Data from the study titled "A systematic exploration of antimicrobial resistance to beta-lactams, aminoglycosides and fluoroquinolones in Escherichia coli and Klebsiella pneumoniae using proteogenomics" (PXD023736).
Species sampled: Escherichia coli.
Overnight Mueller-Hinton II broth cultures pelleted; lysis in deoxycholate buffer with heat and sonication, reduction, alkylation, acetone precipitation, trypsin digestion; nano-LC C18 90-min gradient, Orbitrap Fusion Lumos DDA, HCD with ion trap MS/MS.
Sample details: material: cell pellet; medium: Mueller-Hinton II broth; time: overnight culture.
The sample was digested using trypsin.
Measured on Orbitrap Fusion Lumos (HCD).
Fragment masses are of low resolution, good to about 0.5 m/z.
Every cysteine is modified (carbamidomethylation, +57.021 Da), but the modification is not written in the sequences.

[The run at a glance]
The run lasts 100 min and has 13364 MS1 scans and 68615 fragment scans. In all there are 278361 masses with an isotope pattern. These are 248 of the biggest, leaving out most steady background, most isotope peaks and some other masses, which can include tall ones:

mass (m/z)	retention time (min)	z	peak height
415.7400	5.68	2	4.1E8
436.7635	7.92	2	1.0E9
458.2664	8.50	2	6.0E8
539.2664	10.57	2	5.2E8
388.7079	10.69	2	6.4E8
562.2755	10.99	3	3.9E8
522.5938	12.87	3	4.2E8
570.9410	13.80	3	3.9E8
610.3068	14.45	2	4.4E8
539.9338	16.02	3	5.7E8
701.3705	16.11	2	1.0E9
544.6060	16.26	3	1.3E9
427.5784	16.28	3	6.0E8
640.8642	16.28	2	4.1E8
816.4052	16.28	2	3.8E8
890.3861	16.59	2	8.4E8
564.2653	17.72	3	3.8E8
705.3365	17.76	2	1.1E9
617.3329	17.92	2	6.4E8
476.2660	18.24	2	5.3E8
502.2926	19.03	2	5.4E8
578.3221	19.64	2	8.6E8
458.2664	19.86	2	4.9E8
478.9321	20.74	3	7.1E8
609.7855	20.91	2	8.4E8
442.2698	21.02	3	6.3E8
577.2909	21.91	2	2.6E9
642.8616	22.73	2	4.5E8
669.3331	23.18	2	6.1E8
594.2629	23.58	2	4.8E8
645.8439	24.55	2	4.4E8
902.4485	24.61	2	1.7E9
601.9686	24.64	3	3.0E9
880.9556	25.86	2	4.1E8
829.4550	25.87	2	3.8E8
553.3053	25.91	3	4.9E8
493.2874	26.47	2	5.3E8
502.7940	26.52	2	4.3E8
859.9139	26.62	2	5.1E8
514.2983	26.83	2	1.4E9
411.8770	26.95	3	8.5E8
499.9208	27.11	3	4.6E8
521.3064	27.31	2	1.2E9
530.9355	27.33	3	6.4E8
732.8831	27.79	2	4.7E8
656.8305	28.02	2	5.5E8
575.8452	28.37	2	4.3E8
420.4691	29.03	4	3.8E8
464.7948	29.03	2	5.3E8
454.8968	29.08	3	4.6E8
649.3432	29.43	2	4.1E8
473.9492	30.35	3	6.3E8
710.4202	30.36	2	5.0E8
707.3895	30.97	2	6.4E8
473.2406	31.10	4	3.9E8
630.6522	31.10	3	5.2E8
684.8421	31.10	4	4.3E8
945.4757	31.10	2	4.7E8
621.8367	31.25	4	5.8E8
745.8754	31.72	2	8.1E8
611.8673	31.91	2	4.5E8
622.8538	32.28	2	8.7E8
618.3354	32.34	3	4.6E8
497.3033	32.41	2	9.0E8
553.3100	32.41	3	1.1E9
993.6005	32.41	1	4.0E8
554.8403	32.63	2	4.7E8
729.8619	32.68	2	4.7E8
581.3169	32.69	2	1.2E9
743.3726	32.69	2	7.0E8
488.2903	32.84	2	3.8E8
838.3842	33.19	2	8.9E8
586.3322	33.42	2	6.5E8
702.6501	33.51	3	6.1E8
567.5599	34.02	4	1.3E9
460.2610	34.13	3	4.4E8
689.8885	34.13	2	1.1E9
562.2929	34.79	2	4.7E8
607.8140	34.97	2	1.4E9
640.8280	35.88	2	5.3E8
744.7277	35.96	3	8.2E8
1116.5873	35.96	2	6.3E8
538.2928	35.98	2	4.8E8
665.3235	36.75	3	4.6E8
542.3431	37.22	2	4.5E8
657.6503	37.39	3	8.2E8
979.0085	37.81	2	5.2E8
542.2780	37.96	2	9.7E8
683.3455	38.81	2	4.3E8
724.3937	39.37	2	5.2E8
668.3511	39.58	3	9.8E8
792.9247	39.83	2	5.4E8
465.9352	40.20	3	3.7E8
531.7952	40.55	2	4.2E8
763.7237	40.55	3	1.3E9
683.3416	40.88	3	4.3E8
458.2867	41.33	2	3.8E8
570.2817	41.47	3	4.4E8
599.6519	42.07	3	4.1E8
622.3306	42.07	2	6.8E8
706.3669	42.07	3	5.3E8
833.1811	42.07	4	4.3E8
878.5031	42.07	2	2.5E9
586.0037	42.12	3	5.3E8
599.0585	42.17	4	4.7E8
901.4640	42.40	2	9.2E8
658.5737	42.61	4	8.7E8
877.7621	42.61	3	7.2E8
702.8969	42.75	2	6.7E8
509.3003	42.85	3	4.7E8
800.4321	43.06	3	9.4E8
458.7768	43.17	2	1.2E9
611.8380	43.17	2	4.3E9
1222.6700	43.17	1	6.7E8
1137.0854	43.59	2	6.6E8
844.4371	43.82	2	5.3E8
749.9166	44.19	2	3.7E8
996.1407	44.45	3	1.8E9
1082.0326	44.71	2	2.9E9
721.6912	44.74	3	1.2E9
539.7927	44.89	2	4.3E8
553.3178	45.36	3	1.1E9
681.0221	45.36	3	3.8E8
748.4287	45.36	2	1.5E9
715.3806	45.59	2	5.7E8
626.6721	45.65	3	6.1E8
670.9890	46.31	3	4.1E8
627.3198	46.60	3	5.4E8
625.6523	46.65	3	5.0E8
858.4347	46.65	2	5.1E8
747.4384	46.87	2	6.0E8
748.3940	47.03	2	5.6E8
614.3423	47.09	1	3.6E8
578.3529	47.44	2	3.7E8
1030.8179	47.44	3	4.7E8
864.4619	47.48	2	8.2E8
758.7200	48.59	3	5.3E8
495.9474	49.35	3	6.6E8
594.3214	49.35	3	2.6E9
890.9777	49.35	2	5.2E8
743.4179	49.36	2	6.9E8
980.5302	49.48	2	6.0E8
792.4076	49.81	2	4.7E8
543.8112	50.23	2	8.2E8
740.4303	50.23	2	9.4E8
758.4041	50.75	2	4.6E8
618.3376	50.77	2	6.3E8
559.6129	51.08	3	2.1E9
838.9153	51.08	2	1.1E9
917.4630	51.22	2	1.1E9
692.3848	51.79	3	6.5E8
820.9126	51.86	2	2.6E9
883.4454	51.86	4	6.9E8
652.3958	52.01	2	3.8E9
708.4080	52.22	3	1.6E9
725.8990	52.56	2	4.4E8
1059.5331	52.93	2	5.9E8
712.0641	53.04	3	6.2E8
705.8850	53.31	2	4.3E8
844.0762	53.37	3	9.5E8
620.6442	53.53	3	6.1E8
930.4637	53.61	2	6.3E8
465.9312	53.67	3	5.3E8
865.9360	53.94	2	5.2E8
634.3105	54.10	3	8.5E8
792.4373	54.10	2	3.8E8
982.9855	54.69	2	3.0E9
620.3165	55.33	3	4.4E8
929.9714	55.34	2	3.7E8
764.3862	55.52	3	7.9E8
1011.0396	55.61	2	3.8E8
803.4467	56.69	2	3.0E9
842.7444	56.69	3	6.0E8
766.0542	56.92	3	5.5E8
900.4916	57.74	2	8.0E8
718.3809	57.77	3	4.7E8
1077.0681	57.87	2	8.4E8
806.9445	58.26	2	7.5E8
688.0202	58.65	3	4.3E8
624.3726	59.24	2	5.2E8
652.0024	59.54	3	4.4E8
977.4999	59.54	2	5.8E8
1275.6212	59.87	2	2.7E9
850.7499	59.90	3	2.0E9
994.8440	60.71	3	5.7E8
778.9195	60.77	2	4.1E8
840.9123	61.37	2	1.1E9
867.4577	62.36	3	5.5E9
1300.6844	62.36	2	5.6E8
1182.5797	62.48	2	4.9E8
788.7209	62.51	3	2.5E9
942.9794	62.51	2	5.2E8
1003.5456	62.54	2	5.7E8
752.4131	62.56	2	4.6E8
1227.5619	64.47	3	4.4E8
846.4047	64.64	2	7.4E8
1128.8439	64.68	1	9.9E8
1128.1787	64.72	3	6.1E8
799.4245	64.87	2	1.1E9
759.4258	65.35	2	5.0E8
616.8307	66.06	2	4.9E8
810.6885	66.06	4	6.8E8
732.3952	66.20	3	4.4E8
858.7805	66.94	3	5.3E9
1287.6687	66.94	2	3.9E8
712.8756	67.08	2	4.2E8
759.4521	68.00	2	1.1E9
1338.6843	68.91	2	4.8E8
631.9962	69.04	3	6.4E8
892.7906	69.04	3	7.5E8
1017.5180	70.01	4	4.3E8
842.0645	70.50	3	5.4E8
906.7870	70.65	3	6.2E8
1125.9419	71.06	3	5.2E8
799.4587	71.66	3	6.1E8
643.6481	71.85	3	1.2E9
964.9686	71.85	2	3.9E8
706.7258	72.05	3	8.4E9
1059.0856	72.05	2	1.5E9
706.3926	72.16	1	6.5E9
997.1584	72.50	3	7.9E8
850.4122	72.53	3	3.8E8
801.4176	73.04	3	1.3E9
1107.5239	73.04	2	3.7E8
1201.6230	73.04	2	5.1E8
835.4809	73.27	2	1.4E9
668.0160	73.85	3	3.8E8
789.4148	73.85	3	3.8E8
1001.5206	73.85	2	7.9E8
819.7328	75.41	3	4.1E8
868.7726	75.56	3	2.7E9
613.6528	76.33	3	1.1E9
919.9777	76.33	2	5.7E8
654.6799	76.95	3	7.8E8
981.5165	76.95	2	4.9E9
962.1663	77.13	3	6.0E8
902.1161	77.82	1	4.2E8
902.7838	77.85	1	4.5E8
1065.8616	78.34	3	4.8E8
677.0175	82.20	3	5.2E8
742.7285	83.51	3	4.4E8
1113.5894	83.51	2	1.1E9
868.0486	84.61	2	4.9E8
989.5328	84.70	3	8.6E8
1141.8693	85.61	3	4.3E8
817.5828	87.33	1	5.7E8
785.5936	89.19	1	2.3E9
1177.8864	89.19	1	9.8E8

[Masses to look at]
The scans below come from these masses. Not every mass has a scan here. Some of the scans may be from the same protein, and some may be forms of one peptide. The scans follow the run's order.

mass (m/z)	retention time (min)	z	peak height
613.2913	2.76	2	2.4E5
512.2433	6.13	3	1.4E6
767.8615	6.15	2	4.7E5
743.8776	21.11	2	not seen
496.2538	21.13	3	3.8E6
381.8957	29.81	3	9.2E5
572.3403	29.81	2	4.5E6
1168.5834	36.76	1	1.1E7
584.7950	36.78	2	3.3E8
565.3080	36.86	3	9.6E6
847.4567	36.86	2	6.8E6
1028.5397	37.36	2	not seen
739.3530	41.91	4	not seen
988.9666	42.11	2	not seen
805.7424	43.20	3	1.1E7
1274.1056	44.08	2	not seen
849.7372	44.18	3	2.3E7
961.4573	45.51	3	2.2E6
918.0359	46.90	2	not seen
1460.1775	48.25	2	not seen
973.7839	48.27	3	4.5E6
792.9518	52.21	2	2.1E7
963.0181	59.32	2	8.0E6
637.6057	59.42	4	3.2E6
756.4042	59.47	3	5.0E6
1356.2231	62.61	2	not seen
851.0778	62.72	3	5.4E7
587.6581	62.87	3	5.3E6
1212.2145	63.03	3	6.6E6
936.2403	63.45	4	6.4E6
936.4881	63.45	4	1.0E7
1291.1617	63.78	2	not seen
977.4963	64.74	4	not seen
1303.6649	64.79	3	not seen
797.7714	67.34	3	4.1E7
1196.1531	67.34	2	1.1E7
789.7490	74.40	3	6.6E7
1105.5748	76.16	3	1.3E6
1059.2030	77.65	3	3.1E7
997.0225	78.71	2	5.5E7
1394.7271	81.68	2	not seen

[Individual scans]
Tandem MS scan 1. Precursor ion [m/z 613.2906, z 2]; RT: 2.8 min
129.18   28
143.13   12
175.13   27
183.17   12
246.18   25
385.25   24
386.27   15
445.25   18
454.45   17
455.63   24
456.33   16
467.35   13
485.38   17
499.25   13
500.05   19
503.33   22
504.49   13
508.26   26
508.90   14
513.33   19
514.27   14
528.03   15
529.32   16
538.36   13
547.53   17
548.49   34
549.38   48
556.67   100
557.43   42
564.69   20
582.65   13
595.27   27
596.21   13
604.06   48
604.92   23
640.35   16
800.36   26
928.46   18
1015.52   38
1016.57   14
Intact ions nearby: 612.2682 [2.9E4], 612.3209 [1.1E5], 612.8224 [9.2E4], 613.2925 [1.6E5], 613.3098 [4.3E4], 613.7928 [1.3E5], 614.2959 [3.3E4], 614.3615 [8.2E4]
Peak labels: y1+ 175.13 | y2+ 246.18 | y4+ 503.33 | y5+ 640.35 | y6+ 800.36 | y7+ 928.46 | y8+ 1015.52 | y8++ 508.26 | y9++ 556.67 | a2+ 183.17 | p-H2O++ 604.06 | y8+ M+1 1016.57
Peptide call: LPSQCHQEAR - 0.99
Protein: Uncharacterized protein YieE (yieE, P0ADM8)

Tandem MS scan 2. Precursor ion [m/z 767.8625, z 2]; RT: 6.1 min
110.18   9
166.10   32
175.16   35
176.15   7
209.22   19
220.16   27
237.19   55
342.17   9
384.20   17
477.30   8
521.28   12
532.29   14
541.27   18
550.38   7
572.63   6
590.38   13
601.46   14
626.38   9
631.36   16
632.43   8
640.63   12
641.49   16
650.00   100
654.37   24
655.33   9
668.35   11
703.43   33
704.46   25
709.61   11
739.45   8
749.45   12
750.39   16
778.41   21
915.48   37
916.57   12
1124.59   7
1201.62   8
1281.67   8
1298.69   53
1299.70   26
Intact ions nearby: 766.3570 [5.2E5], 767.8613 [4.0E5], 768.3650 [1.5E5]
Peak labels: y1+ 175.16 | y4+ 532.29 | y5+ 631.36 | y6+ 778.41 | y7+ 915.48 | y9++ 572.63 | y10+ 1201.62 | y10++ 601.46 | y11+ 1298.69 | y11++ 650.00 | b2+ 237.19 | y11-NH3+ 1281.67 | b2-NH3+ 220.16 | b7-H2O+ 739.45 | a2+ 209.22 | a5+ 477.30 | imm(H) 110.18 | y5+ M+1 632.43 | y7+ M+1 916.57 | y11+ M+1 1299.70
Peptide call: VHPGNDHFVQNDR - 0.99
Protein: UPF0229 protein YeaH (yeaH, Q8XDT8)

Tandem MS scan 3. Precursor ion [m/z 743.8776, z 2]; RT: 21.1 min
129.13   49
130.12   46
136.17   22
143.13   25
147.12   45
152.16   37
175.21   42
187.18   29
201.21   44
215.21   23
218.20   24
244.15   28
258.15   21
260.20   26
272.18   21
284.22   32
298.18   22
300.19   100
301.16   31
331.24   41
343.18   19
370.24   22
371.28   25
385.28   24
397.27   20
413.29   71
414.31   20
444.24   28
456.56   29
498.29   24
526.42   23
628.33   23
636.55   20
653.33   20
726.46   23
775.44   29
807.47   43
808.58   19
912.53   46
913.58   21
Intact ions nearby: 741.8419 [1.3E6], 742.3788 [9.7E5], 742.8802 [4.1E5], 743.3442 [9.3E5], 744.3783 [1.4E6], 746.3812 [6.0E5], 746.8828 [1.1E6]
Peak labels: y1+ 147.12 | y2+ 260.20 | y6+ 775.44 | y7+ 912.53 | b2+ 215.21 | y1-H2O+ 129.13 | y3-H2O+ 370.24 | y3-NH3+ 371.28 | b3-H2O+ 298.18 | a2+ 187.18
Peptide call: LTTCVHSNWQLK - 0.99
Protein: Alanine racemase, catabolic (dadX, Q8X4I9)

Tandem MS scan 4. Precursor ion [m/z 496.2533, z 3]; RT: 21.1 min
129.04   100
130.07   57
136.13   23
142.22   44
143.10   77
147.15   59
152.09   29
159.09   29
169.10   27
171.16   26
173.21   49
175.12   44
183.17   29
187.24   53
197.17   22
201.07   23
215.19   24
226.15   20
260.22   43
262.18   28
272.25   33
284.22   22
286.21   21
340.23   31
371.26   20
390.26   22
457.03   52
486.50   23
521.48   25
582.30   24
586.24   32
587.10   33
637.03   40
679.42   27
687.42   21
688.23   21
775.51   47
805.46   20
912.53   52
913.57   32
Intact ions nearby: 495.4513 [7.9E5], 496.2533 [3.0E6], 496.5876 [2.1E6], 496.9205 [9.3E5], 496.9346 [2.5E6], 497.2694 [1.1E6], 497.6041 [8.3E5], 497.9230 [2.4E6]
The same neutral mass as scan 3, at another charge and at about the same time. Shared peaks include that scan's b2+, y1+, y2+, y6+ and y7+.
Peak labels: y1+ 147.15 | y2+ 260.22 | y6+ 775.51 | y7+ 912.53 | y7++ 457.03 | y9++ 586.24 | y10++ 637.03 | y11++ 687.42 | b2+ 215.19 | y3-NH3+ 371.26 | b2-H2O+ 197.17 | a2+ 187.24 | imm(W) 159.09 | y7+ M+1 913.57
Peptide call: LTTCVHSNWQLK - 0.99
Protein: Alanine racemase, catabolic (dadX, Q8X4I9)

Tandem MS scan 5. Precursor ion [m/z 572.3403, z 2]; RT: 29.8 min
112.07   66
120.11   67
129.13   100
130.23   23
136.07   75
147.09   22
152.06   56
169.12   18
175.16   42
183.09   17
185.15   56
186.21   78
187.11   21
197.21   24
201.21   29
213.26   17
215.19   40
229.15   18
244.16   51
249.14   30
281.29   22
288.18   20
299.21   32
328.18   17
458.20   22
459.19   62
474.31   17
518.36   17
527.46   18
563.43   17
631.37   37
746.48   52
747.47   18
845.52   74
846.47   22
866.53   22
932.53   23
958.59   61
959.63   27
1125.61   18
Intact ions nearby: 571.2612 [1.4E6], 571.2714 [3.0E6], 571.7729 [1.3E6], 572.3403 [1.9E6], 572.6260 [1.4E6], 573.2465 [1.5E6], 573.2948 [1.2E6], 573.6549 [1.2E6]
Peak labels: y1+ 175.16 | y4+ 518.36 | y5+ 631.37 | y6+ 746.48 | y7+ 845.52 | y8+ 958.59 | b2+ 186.21 | b3+ 299.21 | b2-NH3+ 169.12 | b3-H2O+ 281.29 | p-H2O++ 563.43 | y6+ M+1 747.47 | y7+ M+1 846.47 | y8+ M+1 959.63
Peptide call: GKIVDLLTER - 0.99
Protein: Adenylosuccinate synthetase (purA, P0A7D6)

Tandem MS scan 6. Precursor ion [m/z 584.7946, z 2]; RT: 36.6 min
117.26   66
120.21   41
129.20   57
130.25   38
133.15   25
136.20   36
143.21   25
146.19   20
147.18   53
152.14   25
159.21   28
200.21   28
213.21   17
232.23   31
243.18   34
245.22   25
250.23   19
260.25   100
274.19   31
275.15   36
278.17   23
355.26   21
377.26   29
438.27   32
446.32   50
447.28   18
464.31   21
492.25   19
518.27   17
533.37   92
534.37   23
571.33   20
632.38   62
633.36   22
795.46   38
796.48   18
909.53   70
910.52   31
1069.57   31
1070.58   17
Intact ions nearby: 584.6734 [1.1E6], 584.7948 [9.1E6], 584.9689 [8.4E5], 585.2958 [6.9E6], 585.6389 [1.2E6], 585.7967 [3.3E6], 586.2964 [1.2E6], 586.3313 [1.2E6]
Peak labels: y1+ 147.18 | y2+ 260.25 | y3+ 446.32 | y4+ 533.37 | y5+ 632.38 | y6+ 795.46 | y7+ 909.53 | y8+ 1069.57 | y1-H2O+ 129.20 | a2+ 232.23 | imm(Y) 136.20 | imm(W) 159.21 | y3+ M+1 447.28 | y4+ M+1 534.37 | y5+ M+1 633.36 | y6+ M+1 796.48 | y7+ M+1 910.52 | y8+ M+1 1070.58
Peptide call: VCNYVSWIK - 0.99
Protein: Serine protease 1 (PRSS1, P00760, Bos taurus), a common contaminant

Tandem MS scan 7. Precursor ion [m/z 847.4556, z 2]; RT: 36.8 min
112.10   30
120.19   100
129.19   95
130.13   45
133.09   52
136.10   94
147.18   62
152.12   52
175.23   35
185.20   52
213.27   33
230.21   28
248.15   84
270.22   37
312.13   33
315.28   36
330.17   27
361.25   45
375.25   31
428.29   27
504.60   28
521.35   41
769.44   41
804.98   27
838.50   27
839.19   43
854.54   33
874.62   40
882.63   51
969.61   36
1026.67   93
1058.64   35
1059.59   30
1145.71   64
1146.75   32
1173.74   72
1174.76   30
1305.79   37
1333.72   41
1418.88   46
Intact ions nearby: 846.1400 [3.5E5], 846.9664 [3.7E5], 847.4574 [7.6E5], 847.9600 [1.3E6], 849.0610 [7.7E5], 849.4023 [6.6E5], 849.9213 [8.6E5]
Peak labels: y1+ 147.18 | y2+ 248.15 | y3+ 361.25 | y4+ 521.35 | b8+ 882.63 | b9+ 969.61 | b10+ 1026.67 | b11+ 1173.74 | b12+ 1333.72 | y2-H2O+ 230.21 | a1+ 129.19 | b7+ or y14++ 769.44 | p-H2O++ 838.50 | imm(F) 120.19 | b11+ M+1 1174.76
Peptide call: RAVQLNSLSGFCLTK - 0.99
Protein: Adenylosuccinate synthetase (purA, P0A7D6)

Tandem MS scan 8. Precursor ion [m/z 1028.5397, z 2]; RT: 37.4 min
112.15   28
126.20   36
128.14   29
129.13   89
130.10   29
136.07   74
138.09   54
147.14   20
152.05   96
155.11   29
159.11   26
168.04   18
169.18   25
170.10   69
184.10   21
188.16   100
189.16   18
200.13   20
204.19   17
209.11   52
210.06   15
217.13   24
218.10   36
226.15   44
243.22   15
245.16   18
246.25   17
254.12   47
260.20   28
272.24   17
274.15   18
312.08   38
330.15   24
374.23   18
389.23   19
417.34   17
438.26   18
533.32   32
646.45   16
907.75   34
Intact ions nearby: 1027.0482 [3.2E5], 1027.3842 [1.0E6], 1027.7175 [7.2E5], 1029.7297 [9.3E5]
Compared with scan 6, the neutral mass is about 887.49 Da heavier. The peaks in common include scan 6's y1+, y2+ and y4+.
Peak labels: y1+ 147.14 | y2+ 260.20 | y4+ 533.32 | y15++ 907.75 | b2+ 243.22 | y1-H2O+ 129.13 | b2-NH3+ 226.15 | a3+ 312.08 | imm(Y) 136.07 | imm(W) 159.11
Peptide call: NKPGVYTKVCNYVSWIK - 0.90
Protein: Serine protease 1 (PRSS1, P00760, Bos taurus), a common contaminant

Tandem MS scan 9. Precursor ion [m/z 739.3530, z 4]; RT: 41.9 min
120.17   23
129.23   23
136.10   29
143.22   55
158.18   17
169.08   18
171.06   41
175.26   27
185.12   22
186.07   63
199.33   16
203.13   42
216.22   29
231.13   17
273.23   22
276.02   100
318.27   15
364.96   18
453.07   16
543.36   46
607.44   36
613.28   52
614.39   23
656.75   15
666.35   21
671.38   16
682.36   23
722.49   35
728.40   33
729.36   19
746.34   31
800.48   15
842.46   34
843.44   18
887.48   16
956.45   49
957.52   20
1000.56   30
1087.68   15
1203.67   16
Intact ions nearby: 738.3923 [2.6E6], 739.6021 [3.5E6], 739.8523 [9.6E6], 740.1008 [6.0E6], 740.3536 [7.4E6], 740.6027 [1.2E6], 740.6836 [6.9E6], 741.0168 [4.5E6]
Peak labels: -
Peptide call: no peptide assigned

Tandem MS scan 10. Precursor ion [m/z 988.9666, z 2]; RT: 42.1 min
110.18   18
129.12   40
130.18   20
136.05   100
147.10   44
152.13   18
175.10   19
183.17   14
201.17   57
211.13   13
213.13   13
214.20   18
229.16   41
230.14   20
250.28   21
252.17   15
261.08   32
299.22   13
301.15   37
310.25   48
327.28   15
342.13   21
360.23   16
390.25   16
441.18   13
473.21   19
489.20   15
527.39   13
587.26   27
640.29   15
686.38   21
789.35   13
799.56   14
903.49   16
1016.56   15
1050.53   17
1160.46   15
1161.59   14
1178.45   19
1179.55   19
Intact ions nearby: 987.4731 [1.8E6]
Peak labels: y1+ 147.10 | y2+ 310.25 | y3+ 473.21 | y4+ 587.26 | y5+ 686.38 | y6+ 799.56 | b2+ 229.16 | b3+ 360.23 | b4+ 489.20 | b6+ 789.35 | b7+ 903.49 | b8+ 1050.53 | b9+ 1178.45 | y1-H2O+ 129.12 | b2-H2O+ 211.13 | b3-H2O+ 342.13 | b9-H2O+ 1160.46 | a2+ 201.17 | imm(H) 110.18 | imm(Y) 136.05 | b9-H2O+ M+1 1161.59
Peptide call: EVMEYHNFQLVNYYK - 0.99
Protein: Adenylosuccinate synthetase (purA, P0A7D6)

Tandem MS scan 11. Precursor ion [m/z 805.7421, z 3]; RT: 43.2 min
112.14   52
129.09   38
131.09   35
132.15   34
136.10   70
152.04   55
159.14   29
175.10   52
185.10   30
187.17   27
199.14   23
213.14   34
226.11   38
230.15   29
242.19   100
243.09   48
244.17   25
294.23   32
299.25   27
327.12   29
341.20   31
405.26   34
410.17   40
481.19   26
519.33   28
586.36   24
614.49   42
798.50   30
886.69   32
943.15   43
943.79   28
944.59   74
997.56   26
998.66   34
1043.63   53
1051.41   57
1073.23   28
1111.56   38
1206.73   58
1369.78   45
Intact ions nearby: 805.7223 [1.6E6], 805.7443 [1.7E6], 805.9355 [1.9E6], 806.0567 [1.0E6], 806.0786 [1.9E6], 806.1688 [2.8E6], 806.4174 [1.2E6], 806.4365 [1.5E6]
Peak labels: y1+ 175.10 | y15++ 886.69 | y16++ 943.15 | y18++ 1051.41 | b2+ 187.17 | b16+++ 614.49 | a2+ 159.14
Peptide call: GEQSELEKERDQLQGILASER - 0.60
Protein: DNA topoisomerase 4 subunit A (parC, P0AFI3), if the peptide is right

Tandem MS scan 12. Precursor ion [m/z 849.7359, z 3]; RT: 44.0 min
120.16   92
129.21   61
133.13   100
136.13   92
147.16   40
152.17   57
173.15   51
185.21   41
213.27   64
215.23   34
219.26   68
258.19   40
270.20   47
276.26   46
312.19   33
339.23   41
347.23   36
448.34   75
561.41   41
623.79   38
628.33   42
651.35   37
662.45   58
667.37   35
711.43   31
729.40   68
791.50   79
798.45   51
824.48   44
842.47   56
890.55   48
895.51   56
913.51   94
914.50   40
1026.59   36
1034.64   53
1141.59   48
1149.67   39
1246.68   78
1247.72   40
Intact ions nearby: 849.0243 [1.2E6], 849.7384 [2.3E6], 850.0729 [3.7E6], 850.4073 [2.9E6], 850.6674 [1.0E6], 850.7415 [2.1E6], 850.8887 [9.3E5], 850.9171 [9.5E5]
Peak labels: y1+ 147.16 | y2+ 276.26 | y3+ 347.23 | y4+ 448.34 | y5+ 561.41 | y6+ 662.45 | y7+ 791.50 | y8+ 890.55 | y10+ 1034.64 | y11+ 1149.67 | y12+ 1246.68 | y12++ 623.79 | b5+ 628.33 | b6+ 729.40 | b7+ 842.47 | b8+ 913.51 | b9+ 1026.59 | b10+ 1141.59 | b11++ 651.35 | y1-H2O+ 129.21 | b6-H2O+ 711.43 | b7-H2O+ 824.48 | b8-H2O+ 895.51 | a2+ 219.26 | imm(F) 120.16 | b8+ M+1 914.50 | y12+ M+1 1247.72
Peptide call: FVDEHTLALDCPDGSVETLTAEK - 0.99
Protein: Soluble pyridine nucleotide transhydrogenase (sthA, P27306)

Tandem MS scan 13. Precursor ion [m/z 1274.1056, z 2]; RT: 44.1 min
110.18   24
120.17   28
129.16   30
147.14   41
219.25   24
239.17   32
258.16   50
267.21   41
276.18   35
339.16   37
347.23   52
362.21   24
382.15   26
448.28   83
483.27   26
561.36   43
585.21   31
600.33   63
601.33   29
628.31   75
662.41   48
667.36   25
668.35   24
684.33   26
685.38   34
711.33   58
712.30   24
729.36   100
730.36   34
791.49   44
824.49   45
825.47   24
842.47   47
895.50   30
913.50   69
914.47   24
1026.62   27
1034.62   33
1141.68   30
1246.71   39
The same neutral mass as scan 12, in a different charge state and at about the same time. The peaks in common include scan 12's y2+, y3+, y4+, y5+, y6+, y7+, y10+ and y12+.
Peak labels: y1+ 147.14 | y2+ 276.18 | y3+ 347.23 | y4+ 448.28 | y5+ 561.36 | y6+ 662.41 | y7+ 791.49 | y10+ 1034.62 | y12+ 1246.71 | b3+ 362.21 | b5+ 628.31 | b6+ 729.36 | b7+ 842.47 | b8+ 913.50 | b9+ 1026.62 | b10+ 1141.68 | y1-H2O+ 129.16 | b6-H2O+ 711.33 | b7-H2O+ 824.49 | b8-H2O+ 895.50 | a2+ 219.25 | a5+ 600.33 | imm(H) 110.18 | b6-H2O+ M+1 712.30 | b6+ M+1 730.36 | b7-H2O+ M+1 825.47 | b8+ M+1 914.47
Peptide call: FVDEHTLALDCPDGSVETLTAEK - 0.99
Protein: Soluble pyridine nucleotide transhydrogenase (sthA, P27306)

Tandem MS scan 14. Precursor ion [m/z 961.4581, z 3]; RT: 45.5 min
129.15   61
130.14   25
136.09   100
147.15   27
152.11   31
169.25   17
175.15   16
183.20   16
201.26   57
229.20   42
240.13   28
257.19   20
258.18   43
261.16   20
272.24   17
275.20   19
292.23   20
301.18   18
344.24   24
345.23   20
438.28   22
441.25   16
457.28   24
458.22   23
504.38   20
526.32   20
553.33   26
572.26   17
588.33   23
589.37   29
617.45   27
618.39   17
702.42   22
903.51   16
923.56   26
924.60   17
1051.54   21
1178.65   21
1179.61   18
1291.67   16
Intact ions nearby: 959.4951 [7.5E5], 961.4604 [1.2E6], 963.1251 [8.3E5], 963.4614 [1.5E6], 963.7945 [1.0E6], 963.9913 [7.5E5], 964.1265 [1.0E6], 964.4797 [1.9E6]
Peak labels: y1+ 147.15 | y2+ 275.20 | y3+ 438.28 | y4+ 553.33 | y8+ 923.56 | y9+ 1051.54 | b2+ 229.20 | b7+ 903.51 | b9+ 1178.65 | b10+ 1291.67 | y1-H2O+ 129.15 | y2-H2O+ 257.19 | y2-NH3+ 258.18 | a2+ 201.26 | imm(Y) 136.09 | y8+ M+1 924.60 | b9+ M+1 1179.61
Peptide call: EVMEYHNFQLVNYYKAEAVDYQK picked at isotope +1 - 0.90
Protein: Adenylosuccinate synthetase (purA, P0A7D6)

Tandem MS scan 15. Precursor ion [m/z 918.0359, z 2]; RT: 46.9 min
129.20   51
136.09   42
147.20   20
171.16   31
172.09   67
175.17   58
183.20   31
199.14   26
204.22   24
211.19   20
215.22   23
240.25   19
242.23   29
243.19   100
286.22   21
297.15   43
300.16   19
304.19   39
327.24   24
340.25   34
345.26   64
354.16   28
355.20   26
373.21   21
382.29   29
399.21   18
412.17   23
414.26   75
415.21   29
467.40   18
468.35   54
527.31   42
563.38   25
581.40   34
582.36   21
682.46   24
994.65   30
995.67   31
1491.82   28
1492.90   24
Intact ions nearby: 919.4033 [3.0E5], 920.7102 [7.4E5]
Peak labels: y1+ 147.20 | y2+ 204.22 | y4+ 414.26 | y5+ 527.31 | y9+ 994.65 | b2+ 172.09 | b3+ 243.19 | b5+ 399.21 | y1-H2O+ 129.20 | y3-NH3+ 300.16 | b5-NH3+ 382.29 | a3+ 215.22 | y4+ M+1 415.21
Peptide call: GNAVGVELTPLEKLPIGK - 0.90
Protein: 1-deoxy-D-xylulose-5-phosphate synthase (dxs, Q8XE76)

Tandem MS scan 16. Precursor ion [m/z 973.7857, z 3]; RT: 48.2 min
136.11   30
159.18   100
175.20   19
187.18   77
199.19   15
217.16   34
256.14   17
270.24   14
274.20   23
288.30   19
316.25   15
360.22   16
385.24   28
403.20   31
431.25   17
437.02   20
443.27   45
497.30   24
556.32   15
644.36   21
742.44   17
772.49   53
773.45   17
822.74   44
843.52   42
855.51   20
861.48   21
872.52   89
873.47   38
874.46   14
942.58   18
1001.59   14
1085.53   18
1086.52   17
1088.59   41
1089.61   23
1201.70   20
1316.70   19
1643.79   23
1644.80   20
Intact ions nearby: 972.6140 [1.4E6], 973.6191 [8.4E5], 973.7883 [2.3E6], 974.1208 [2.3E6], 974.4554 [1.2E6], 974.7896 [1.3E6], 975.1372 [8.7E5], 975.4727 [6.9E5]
Peak labels: y1+ 175.20 | y3+ 360.22 | y4+ 497.30 | y5+ 644.36 | y7+ 872.52 | y7++ 437.02 | y8+ 1001.59 | y9+ 1088.59 | y10+ 1201.70 | y11+ 1316.70 | y14+ 1643.79 | y14++ 822.74 | b2+ 187.18 | b3+ 288.30 | b4+ 403.20 | y7-NH3+ 855.51 | b3-H2O+ 270.24 | b4-H2O+ 385.24 | a2+ 159.18 | y7+ M+1 873.47 | y9+ M+1 1089.61 | y14+ M+1 1644.80
Peptide call: SVTDVDSGESVSIPTEDISEPMFHQGR - 0.99
Protein: UPF0229 protein YeaH (yeaH, Q8XDT8)

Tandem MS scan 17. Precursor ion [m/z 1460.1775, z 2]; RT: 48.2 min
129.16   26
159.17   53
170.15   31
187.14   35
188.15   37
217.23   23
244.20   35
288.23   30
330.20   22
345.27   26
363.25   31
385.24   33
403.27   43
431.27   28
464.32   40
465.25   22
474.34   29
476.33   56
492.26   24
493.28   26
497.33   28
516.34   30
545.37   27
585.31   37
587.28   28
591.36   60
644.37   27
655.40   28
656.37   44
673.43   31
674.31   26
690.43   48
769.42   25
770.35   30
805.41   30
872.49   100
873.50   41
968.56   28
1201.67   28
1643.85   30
The same neutral mass as scan 16, in a different charge state and at about the same time. The peaks in common include scan 16's b2+, b3+, b4+, y4+, y5+, y7+, y10+ and y14+.
Peak labels: y4+ 497.33 | y5+ 644.37 | y7+ 872.49 | y10+ 1201.67 | y14+ 1643.85 | b2+ 187.14 | b3+ 288.23 | b4+ 403.27 | b4-H2O+ 385.24 | a2+ 159.17 | a5+ 474.34 | y7+ M+1 873.50
Peptide call: SVTDVDSGESVSIPTEDISEPMFHQGR - 0.90
Protein: UPF0229 protein YeaH (yeaH, Q8XDT8)

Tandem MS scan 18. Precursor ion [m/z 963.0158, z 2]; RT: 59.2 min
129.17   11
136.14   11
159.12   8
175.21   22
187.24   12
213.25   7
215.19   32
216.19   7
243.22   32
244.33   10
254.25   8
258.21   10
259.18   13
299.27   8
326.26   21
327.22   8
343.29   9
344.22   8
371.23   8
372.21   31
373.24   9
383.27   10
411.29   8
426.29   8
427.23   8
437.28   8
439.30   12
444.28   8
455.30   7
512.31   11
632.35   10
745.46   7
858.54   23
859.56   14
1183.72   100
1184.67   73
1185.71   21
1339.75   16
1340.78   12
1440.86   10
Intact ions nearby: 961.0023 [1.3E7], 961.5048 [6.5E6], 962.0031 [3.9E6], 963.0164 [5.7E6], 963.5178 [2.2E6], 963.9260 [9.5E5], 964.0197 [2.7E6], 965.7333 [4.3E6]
Peak labels: y1+ 175.21 | y4+ 444.28 | y6+ 632.35 | y7+ 745.46 | y8+ 858.54 | y11+ 1183.72 | y13+ 1339.75 | y14+ 1440.86 | b2+ 243.22 | b3+ 372.21 | y4-H2O+ 426.29 | y4-NH3+ 427.23 | a2+ 215.19 | b3+ M+1 373.24 | y8+ M+1 859.56 | y11+ M+1 1184.67 | y13+ M+1 1340.78
Peptide call: IEELTGVPIDIISTGPDR - 0.99
Protein: Adenylosuccinate synthetase (purA, P0A7D6)

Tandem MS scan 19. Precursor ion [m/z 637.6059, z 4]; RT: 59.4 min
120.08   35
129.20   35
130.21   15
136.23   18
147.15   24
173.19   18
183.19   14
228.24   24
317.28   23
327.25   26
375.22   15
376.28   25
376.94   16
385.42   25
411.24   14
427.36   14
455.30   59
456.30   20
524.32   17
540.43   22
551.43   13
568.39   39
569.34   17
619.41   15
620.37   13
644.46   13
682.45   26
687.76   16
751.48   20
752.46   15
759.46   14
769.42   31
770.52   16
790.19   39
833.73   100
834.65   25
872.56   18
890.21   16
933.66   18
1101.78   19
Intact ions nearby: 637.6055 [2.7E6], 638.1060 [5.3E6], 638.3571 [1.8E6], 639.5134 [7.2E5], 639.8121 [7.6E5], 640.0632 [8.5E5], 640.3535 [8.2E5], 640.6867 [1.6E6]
Peak labels: y1+ 147.15 | y3+ 317.28 | y6+ 644.46 | y7+ 759.46 | y8+ 872.56 | y10+ 1101.78 | y12++ 687.76 | y14++ 790.19 | y15++ 833.73 | y16++ 890.21 | y17++ 933.66 | b3+ 327.25 | b4+ 455.30 | b5+ 568.39 | b6+ 682.45 | b7+ 769.42 | b7++ 385.42 | b7-H2O+ 751.48 | a1+ 129.20 | a4+ 427.36 | a5+ 540.43 | b2+ or b4++ 228.24 | y10++ or b5-NH3+ 551.43 | imm(F) 120.08 | b4+ M+1 456.30 | b5+ M+1 569.34 | b7+ M+1 770.52
Peptide call: RAVQLNSLSGFCLTKLDVLDGLK - 0.99
Protein: Adenylosuccinate synthetase (purA, P0A7D6)

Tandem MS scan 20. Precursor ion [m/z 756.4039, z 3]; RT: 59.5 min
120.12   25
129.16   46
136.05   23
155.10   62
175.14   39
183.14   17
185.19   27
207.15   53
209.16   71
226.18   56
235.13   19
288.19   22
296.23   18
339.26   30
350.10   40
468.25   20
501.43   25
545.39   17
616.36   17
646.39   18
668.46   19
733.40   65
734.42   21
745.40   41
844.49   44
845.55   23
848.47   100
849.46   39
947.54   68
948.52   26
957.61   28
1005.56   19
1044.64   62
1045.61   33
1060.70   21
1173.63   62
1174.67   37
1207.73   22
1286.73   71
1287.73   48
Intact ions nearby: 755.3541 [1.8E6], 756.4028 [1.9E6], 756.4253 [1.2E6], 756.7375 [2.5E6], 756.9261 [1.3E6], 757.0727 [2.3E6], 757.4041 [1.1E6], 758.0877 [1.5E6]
Peak labels: y1+ 175.14 | y2+ 288.19 | y3++ 209.16 | y4+ 545.39 | y5+ 646.39 | y6+ 733.40 | y7+ 848.47 | y8+ 947.54 | y9+ 1060.70 | b2+ 235.13 | b3+ 350.10 | b11+ 1207.73 | b9-H2O+ 1005.56 | a2+ 207.15 | imm(F) 120.12 | imm(Y) 136.05 | y6+ M+1 734.42 | y7+ M+1 849.46 | y8+ M+1 948.52
Peptide call: SFDIAKYPTLALVDSTQELR - 0.99
Protein: 1-deoxy-D-xylulose-5-phosphate synthase (dxs, Q8XE76)

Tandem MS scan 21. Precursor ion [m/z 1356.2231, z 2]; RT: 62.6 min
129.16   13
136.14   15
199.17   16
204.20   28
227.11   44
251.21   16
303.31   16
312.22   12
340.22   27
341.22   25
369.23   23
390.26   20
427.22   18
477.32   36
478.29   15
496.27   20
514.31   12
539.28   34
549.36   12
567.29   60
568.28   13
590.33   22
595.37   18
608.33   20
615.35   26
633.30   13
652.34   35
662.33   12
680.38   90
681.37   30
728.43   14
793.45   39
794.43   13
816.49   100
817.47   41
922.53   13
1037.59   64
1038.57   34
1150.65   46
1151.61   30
Peak labels: y2+ 204.20 | y3+ 303.31 | y4+ 390.26 | y5+ 477.32 | y6+ 590.33 | y8+ 816.49 | b6+ 567.29 | b7+ 680.38 | b8+ 793.45 | b9+ 922.53 | b10+ 1037.59 | b11+ 1150.65 | y1-H2O+ 129.16 | b6-H2O+ 549.36 | b7-H2O+ 662.33 | a6+ 539.28 | a7+ 652.34 | imm(Y) 136.14 | y5+ M+1 478.29 | b6+ M+1 568.28 | b7+ M+1 681.37 | b8+ M+1 794.43 | y8+ M+1 817.47 | b10+ M+1 1038.57 | b11+ M+1 1151.61
Peptide call: GEATAHLIEDIPTGIYTIPEISSVGK - 0.90
Protein: Soluble pyridine nucleotide transhydrogenase (sthA, P27306)

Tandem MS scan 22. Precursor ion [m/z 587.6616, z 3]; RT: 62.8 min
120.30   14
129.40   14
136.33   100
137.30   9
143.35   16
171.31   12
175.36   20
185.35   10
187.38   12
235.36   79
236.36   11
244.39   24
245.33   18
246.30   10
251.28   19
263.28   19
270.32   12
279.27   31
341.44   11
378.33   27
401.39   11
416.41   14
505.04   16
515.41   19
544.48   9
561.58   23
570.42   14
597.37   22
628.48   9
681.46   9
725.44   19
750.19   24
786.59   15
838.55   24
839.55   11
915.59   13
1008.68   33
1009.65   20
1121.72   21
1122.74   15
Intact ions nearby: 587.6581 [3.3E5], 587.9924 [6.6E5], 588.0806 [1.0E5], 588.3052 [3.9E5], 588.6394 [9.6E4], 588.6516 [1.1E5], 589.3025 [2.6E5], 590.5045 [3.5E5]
Peak labels: y5+ 597.37 | y6+ 725.44 | y7+ 838.55 | y9+ 1008.68 | y9++ 505.04 | y10+ 1121.72 | y10++ 561.58 | y13++ 750.19 | b2+ 263.28 | b3+ 378.33 | a2+ 235.36 | imm(Y) 136.33 | y7+ M+1 839.55 | y9+ M+1 1009.65 | y10+ M+1 1122.74
Peptide call: YVDYVLGILKAYSTR - 0.90
Protein: Adenylosuccinate synthetase (purA, P0A7D6)

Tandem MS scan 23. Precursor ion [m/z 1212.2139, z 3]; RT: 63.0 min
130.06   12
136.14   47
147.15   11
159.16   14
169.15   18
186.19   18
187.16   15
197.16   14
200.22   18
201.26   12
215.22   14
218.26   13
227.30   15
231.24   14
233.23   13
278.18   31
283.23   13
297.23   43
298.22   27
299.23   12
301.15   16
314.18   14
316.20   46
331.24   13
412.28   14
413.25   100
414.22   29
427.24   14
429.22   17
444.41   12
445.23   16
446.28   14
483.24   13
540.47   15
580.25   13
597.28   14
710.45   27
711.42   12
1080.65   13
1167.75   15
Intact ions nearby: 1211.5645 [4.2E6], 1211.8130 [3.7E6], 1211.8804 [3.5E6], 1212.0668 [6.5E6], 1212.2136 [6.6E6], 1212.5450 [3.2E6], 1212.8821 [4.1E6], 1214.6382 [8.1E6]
Peak labels: y1+ 147.15 | y2+ 218.26 | y3+ 331.24 | y4+ 444.41 | y6+ 710.45 | y9+ 1080.65 | y10+ 1167.75 | b2+ 278.18 | y1-NH3+ 130.06 | y2-H2O+ 200.22 | y3-NH3+ 314.18 | b4-NH3+ 429.22 | imm(Y) 136.14 | imm(W) 159.16 | y6+ M+1 711.42
Peptide call: YNPAQWN[+0.9840]IYAAQASDGDNWADDSPLCHEILAK - 0.45; alternatively YNPAQWNIYAAQASDGDNWADDSPLCHEILAK picked at isotope +1 - 0.15; alternatively YNPAQWNIYAAQASDGDN[+0.9840]WADDSPLCHEILAK - 0.10; alternatively YNPAQ[+0.9840]WNIYAAQASDGDNWADDSPLCHEILAK - 0.10
Protein: UPF0229 protein YeaH (yeaH, Q8XDT8), if the peptide is right

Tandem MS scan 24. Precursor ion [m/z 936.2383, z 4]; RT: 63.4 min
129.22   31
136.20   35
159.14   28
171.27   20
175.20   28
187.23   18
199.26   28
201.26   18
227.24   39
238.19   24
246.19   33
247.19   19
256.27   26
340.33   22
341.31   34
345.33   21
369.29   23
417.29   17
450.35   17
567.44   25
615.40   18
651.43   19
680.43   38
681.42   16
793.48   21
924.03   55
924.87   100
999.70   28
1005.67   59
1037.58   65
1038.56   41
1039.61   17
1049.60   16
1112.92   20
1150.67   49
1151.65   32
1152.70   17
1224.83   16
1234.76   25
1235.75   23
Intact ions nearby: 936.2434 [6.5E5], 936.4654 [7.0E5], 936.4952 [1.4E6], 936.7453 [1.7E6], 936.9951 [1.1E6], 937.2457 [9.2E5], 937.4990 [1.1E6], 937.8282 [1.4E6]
Relative to scan 21, this peptide measures about 1030.49 Da heavier. Shared peaks include scan 21's b6+, b7+, b8+, b10+ and b11+. Moved by the same mass: that scan's y2+ to 1234.76 (y11+ here).
Peak labels: y3++ 175.20 | y4+ 450.35 | y9+ 1049.60 | y11+ 1234.76 | y17++ 924.03 | y20++ 1112.92 | b2+ 187.23 | b6+ 567.44 | b7+ 680.43 | b8+ 793.48 | b10+ 1037.58 | b11+ 1150.67 | y1-H2O+ 129.22 | a2+ 159.14 | imm(Y) 136.20 | b7+ M+1 681.42 | b10+ M+1 1038.56 | b11+ M+1 1151.65 | y11+ M+1 1235.75
Peptide call: GEATAHLIEDIPTGIYTIPEISSVGKTEQQLTAMK - 0.90
Protein: Soluble pyridine nucleotide transhydrogenase (sthA, P27306)

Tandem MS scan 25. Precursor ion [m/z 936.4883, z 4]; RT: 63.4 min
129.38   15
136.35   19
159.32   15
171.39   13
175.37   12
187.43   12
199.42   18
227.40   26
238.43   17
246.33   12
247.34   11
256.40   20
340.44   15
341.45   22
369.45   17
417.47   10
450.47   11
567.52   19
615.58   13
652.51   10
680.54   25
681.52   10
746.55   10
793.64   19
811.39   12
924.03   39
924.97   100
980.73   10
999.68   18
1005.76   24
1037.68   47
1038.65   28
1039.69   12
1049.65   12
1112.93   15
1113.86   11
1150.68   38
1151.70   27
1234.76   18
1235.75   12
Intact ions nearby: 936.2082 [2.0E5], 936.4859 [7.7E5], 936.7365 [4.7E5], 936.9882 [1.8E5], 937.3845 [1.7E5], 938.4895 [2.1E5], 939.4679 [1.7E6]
Peak labels: y3++ 175.37 | y4+ 450.47 | y9+ 1049.65 | y11+ 1234.76 | y15++ 811.39 | y17++ 924.03 | y18++ 980.73 | y20++ 1112.93 | b2+ 187.43 | b6+ 567.52 | b7+ 680.54 | b8+ 793.64 | b10+ 1037.68 | b11+ 1150.68 | a2+ 159.32 | a7+ 652.51 | imm(Y) 136.35 | b7+ M+1 681.52 | b10+ M+1 1038.65 | b11+ M+1 1151.70 | y11+ M+1 1235.75
Peptide call: GEATAHLIEDIPTGIYTIPEISSVGKTEQQLTAMK picked at isotope +1 - 0.85; alternatively GEATAHLIEDIPTGIYTIPEISSVGKTEQLLTAM[+15.9949]K - 0.05
Protein: Soluble pyridine nucleotide transhydrogenase (sthA, P27306)

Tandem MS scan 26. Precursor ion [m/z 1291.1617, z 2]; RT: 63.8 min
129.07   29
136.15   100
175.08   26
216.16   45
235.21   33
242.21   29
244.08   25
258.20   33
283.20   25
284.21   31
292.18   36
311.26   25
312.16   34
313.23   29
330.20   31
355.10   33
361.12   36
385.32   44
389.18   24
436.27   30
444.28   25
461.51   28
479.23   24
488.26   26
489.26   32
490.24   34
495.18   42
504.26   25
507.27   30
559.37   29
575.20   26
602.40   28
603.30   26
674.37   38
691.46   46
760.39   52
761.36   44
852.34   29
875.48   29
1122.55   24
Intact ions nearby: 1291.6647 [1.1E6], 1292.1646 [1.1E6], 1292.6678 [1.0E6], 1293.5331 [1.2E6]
Peak labels: y3+ 389.18 | y7+ 875.48 | b2+ 216.16 | b4+ 436.27 | b5+ 507.27 | b7+ 691.46 | y1-H2O+ 129.07 | y2-H2O+ 258.20 | b3-H2O+ 361.12 | b5-H2O+ 489.26 | b5-NH3+ 490.24 | b6-H2O+ 602.40 | b7-NH3+ 674.37 | a5+ 479.23 | y6+ or b8-H2O+ 760.39 | imm(Y) 136.15
Peptide call: NTYGALASLELAQQFVDKNELEK - 0.90
Protein: Ancillary SecYEG translocon subunit (yfgM, P76576)

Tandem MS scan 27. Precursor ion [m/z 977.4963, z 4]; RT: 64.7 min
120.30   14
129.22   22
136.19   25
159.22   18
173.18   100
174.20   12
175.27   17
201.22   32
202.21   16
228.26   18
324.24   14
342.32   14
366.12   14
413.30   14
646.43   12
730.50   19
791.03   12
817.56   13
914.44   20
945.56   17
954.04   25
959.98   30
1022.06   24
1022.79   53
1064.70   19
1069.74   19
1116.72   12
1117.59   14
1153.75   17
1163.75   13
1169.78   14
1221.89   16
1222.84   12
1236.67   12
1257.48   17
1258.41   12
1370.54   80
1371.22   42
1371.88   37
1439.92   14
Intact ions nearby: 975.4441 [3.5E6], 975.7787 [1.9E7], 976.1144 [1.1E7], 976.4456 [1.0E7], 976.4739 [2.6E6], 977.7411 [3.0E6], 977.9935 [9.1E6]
Peak labels: y1+ 175.27 | y6+ 730.50 | y7+ 817.56 | y9+ 945.56 | y22++ 1257.48 | y24++ 1370.54 | y29+++ 1116.72 | y33+++ 1236.67 | b2+ 201.22 | a2+ 173.18 | y21++ or b22-H2O++ 1221.89 | imm(F) 120.30 | imm(Y) 136.19 | imm(W) 159.22
Peptide call: SLSNSAATLWHPEAHFDWVRPGIILYGASPSGQWR - 0.90
Protein: Alanine racemase, catabolic (dadX, Q8X4I9)

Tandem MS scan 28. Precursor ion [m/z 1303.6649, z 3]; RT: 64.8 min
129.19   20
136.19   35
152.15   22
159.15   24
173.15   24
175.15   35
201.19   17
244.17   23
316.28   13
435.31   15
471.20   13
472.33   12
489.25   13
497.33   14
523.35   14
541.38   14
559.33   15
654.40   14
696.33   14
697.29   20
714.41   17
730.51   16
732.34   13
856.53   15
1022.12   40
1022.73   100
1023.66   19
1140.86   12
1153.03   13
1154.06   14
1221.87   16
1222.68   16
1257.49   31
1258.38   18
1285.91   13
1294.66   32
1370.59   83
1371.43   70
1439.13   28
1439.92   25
Peak labels: y1+ 175.15 | y6+ 730.51 | y18++ 1022.12 | y22++ 1257.49 | y24++ 1370.59 | y25++ 1439.13 | b2+ 201.19 | b7++ 316.28 | b8+ 732.34 | a2+ 173.15 | b5-H2O+ or y3-H2O+ 471.20 | y3+ or b5+ 489.25 | b8-H2O+ or y19-H2O+++ 714.41 | imm(Y) 136.19 | imm(W) 159.15
Peptide call: SLSNSAATLWHPEAHFDWVRPGIILYGASPSGQWR picked at isotope +2 - 0.75; alternatively SLSNSAATLWHPEAHFDWVRPGIILYGASPSGQ[+0.9840]WR picked at isotope +1 - 0.15
Protein: Alanine racemase, catabolic (dadX, Q8X4I9)

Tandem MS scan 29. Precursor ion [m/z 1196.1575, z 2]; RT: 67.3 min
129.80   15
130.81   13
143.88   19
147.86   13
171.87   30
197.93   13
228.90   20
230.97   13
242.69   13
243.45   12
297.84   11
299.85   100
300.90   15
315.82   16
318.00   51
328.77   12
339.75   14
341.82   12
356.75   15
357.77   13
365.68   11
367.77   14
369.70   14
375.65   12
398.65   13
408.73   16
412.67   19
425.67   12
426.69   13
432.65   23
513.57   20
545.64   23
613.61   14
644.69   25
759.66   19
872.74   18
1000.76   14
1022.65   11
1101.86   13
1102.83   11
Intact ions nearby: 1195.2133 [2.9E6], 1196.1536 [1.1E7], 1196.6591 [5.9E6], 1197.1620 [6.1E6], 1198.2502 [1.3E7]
Compared with scan 19, this peptide measures about 156.09 Da lighter. Shared peaks include scan 19's y6+, y7+, y8+ and y10+. Moved by the same mass: scan 19's b7+ to 613.61 (b6+ here).
Peak labels: y5+ 545.64 | y6+ 644.69 | y7+ 759.66 | y8+ 872.74 | y10+ 1101.86 | b6+ 613.61 | b10-NH3+ or y9+ 1000.76 | y10+ M+1 1102.83
Peptide call: AVQLNSLSGFCLTKLDVLDGLK - 0.90
Protein: Adenylosuccinate synthetase (purA, P0A7D6)

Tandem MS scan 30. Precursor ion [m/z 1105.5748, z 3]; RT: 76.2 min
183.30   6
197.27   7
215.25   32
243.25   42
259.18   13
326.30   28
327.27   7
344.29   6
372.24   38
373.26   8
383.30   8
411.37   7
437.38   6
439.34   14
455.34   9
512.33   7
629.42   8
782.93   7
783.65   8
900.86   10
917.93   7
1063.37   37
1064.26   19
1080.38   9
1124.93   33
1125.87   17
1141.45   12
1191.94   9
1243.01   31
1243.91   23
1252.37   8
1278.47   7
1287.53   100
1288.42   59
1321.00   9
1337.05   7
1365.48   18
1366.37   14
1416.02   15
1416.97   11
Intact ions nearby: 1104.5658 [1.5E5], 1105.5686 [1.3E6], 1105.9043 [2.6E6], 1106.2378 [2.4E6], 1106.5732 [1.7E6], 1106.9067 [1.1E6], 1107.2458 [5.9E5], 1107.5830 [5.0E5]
Peak labels: y20++ 1124.93 | y23++ 1287.53 | y24++ 1337.05 | y25++ 1365.48 | y26++ 1416.02 | b2+ 243.25 | b3+ 372.24 | a2+ 215.25 | a3+ 344.29 | b3+ M+1 373.26
Peptide call: IEELTGVPIDIISTGPDRTETMILRDPFDA - 0.90
Protein: Adenylosuccinate synthetase (purA, P0A7D6)

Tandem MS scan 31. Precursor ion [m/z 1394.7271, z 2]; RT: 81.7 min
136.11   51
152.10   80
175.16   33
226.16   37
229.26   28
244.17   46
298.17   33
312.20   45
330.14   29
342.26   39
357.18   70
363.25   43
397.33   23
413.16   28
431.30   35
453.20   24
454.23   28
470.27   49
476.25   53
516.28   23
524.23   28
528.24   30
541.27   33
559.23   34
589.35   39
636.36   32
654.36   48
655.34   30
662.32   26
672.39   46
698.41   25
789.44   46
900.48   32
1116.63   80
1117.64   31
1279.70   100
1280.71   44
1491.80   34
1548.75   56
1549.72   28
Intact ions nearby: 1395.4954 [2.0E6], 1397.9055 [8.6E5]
Peak labels: y3+ 363.25 | y4+ 476.25 | y5+ 589.35 | y7+ 789.44 | y10+ 1116.63 | y11+ 1279.70 | y13+ 1491.80 | y14+ 1548.75 | b4+ 431.30 | b5+ 559.23 | b6+ 672.39 | b8+ 900.48 | b3-H2O+ 298.17 | b4-H2O+ 413.16 | b5-H2O+ 541.27 | b6-H2O+ 654.36 | y1+ or a2+ 175.16 | imm(Y) 136.11 | y10+ M+1 1117.64 | y11+ M+1 1280.71 | y14+ M+1 1549.72
Peptide call: TTLDQLLDIVQGPDYPTEAEIITSR - 0.90
Protein: DNA topoisomerase 4 subunit A (parC, P0AFI3)

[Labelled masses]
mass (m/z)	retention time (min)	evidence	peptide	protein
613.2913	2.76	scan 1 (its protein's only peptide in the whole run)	LPSQCHQEAR	yieE (rests on one peptide)
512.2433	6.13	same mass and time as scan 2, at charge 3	VHPGNDHFVQNDR	yeaH
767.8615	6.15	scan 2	VHPGNDHFVQNDR	yeaH
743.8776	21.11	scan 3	LTTCVHSNWQLK	dadX
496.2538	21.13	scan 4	LTTCVHSNWQLK	dadX
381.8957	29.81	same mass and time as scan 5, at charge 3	GKIVDLLTER	purA
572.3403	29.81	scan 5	GKIVDLLTER	purA
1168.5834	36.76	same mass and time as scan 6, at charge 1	VCNYVSWIK	PRSS1 of Bos taurus, a contaminant
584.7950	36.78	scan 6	VCNYVSWIK	PRSS1 of Bos taurus, a contaminant
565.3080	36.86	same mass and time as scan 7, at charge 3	RAVQLNSLSGFCLTK	purA
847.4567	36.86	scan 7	RAVQLNSLSGFCLTK	purA
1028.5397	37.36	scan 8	NKPGVYTKVCNYVSWIK	PRSS1 of Bos taurus, a contaminant
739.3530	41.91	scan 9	not assigned	-
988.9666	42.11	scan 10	EVMEYHNFQLVNYYK	purA
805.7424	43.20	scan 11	GEQSELEKERDQLQGILASER (uncertain)	parC, if the peptide is right
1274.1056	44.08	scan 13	FVDEHTLALDCPDGSVETLTAEK	sthA
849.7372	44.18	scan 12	FVDEHTLALDCPDGSVETLTAEK	sthA
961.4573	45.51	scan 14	EVMEYHNFQLVNYYKAEAVDYQK picked at isotope +1	purA
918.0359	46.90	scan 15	GNAVGVELTPLEKLPIGK	dxs
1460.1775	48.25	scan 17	SVTDVDSGESVSIPTEDISEPMFHQGR	yeaH
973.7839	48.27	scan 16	SVTDVDSGESVSIPTEDISEPMFHQGR	yeaH
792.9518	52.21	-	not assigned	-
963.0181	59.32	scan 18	IEELTGVPIDIISTGPDR	purA
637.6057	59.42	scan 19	RAVQLNSLSGFCLTKLDVLDGLK	purA
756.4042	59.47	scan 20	SFDIAKYPTLALVDSTQELR	dxs
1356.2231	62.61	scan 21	GEATAHLIEDIPTGIYTIPEISSVGK	sthA
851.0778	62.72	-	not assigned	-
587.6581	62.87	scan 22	YVDYVLGILKAYSTR	purA
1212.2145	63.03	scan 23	YNPAQWN[+0.9840]IYAAQASDGDNWADDSPLCHEILAK (only a guess)	yeaH, if the peptide is right
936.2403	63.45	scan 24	GEATAHLIEDIPTGIYTIPEISSVGKTEQQLTAMK	sthA
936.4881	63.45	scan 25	GEATAHLIEDIPTGIYTIPEISSVGKTEQQLTAMK picked at isotope +1	sthA
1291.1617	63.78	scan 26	NTYGALASLELAQQFVDKNELEK	yfgM
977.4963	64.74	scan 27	SLSNSAATLWHPEAHFDWVRPGIILYGASPSGQWR	dadX
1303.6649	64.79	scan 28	SLSNSAATLWHPEAHFDWVRPGIILYGASPSGQWR picked at isotope +2 (uncertain)	dadX
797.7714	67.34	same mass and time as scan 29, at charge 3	AVQLNSLSGFCLTKLDVLDGLK	purA
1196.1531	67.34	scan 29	AVQLNSLSGFCLTKLDVLDGLK	purA
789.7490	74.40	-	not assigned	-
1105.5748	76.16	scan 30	IEELTGVPIDIISTGPDRTETMILRDPFDA	purA
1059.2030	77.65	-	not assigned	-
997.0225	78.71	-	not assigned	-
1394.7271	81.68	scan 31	TTLDQLLDIVQGPDYPTEAEIITSR	parC

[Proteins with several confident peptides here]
- Scans 2, 16 and 17: 2 peptides of UPF0229 protein YeaH (yeaH, Q8XDT8). These scans cover residues 42-68 and 75-87 of its 427 residues. Scan 23 may belong here too.
- Scans 3, 4, 27 and 28: 2 peptides of Alanine racemase, catabolic (dadX, Q8X4I9). These scans cover residues 96-107 and 188-222 of its 356 residues.
- Scans 5, 7, 10, 14, 18, 19, 22, 29 and 30: 9 peptides of Adenylosuccinate synthetase (purA, P0A7D6). These scans cover residues 18-27, 164-186, 259-273, 318-340 and 403-432 of its 432 residues.
- Scans 6 and 8: 2 peptides of Serine protease 1 (PRSS1, P00760, Bos taurus), a common contaminant. These scans cover residues 224-240 of its 246 residues.
- Scans 12, 13, 21, 24 and 25: 3 peptides of Soluble pyridine nucleotide transhydrogenase (sthA, P27306). These scans cover residues 119-141 and 336-370 of its 466 residues.
- Scans 15 and 20: 2 peptides of 1-deoxy-D-xylulose-5-phosphate synthase (dxs, Q8XE76). These scans cover residues 2-21 and 479-496 of its 620 residues.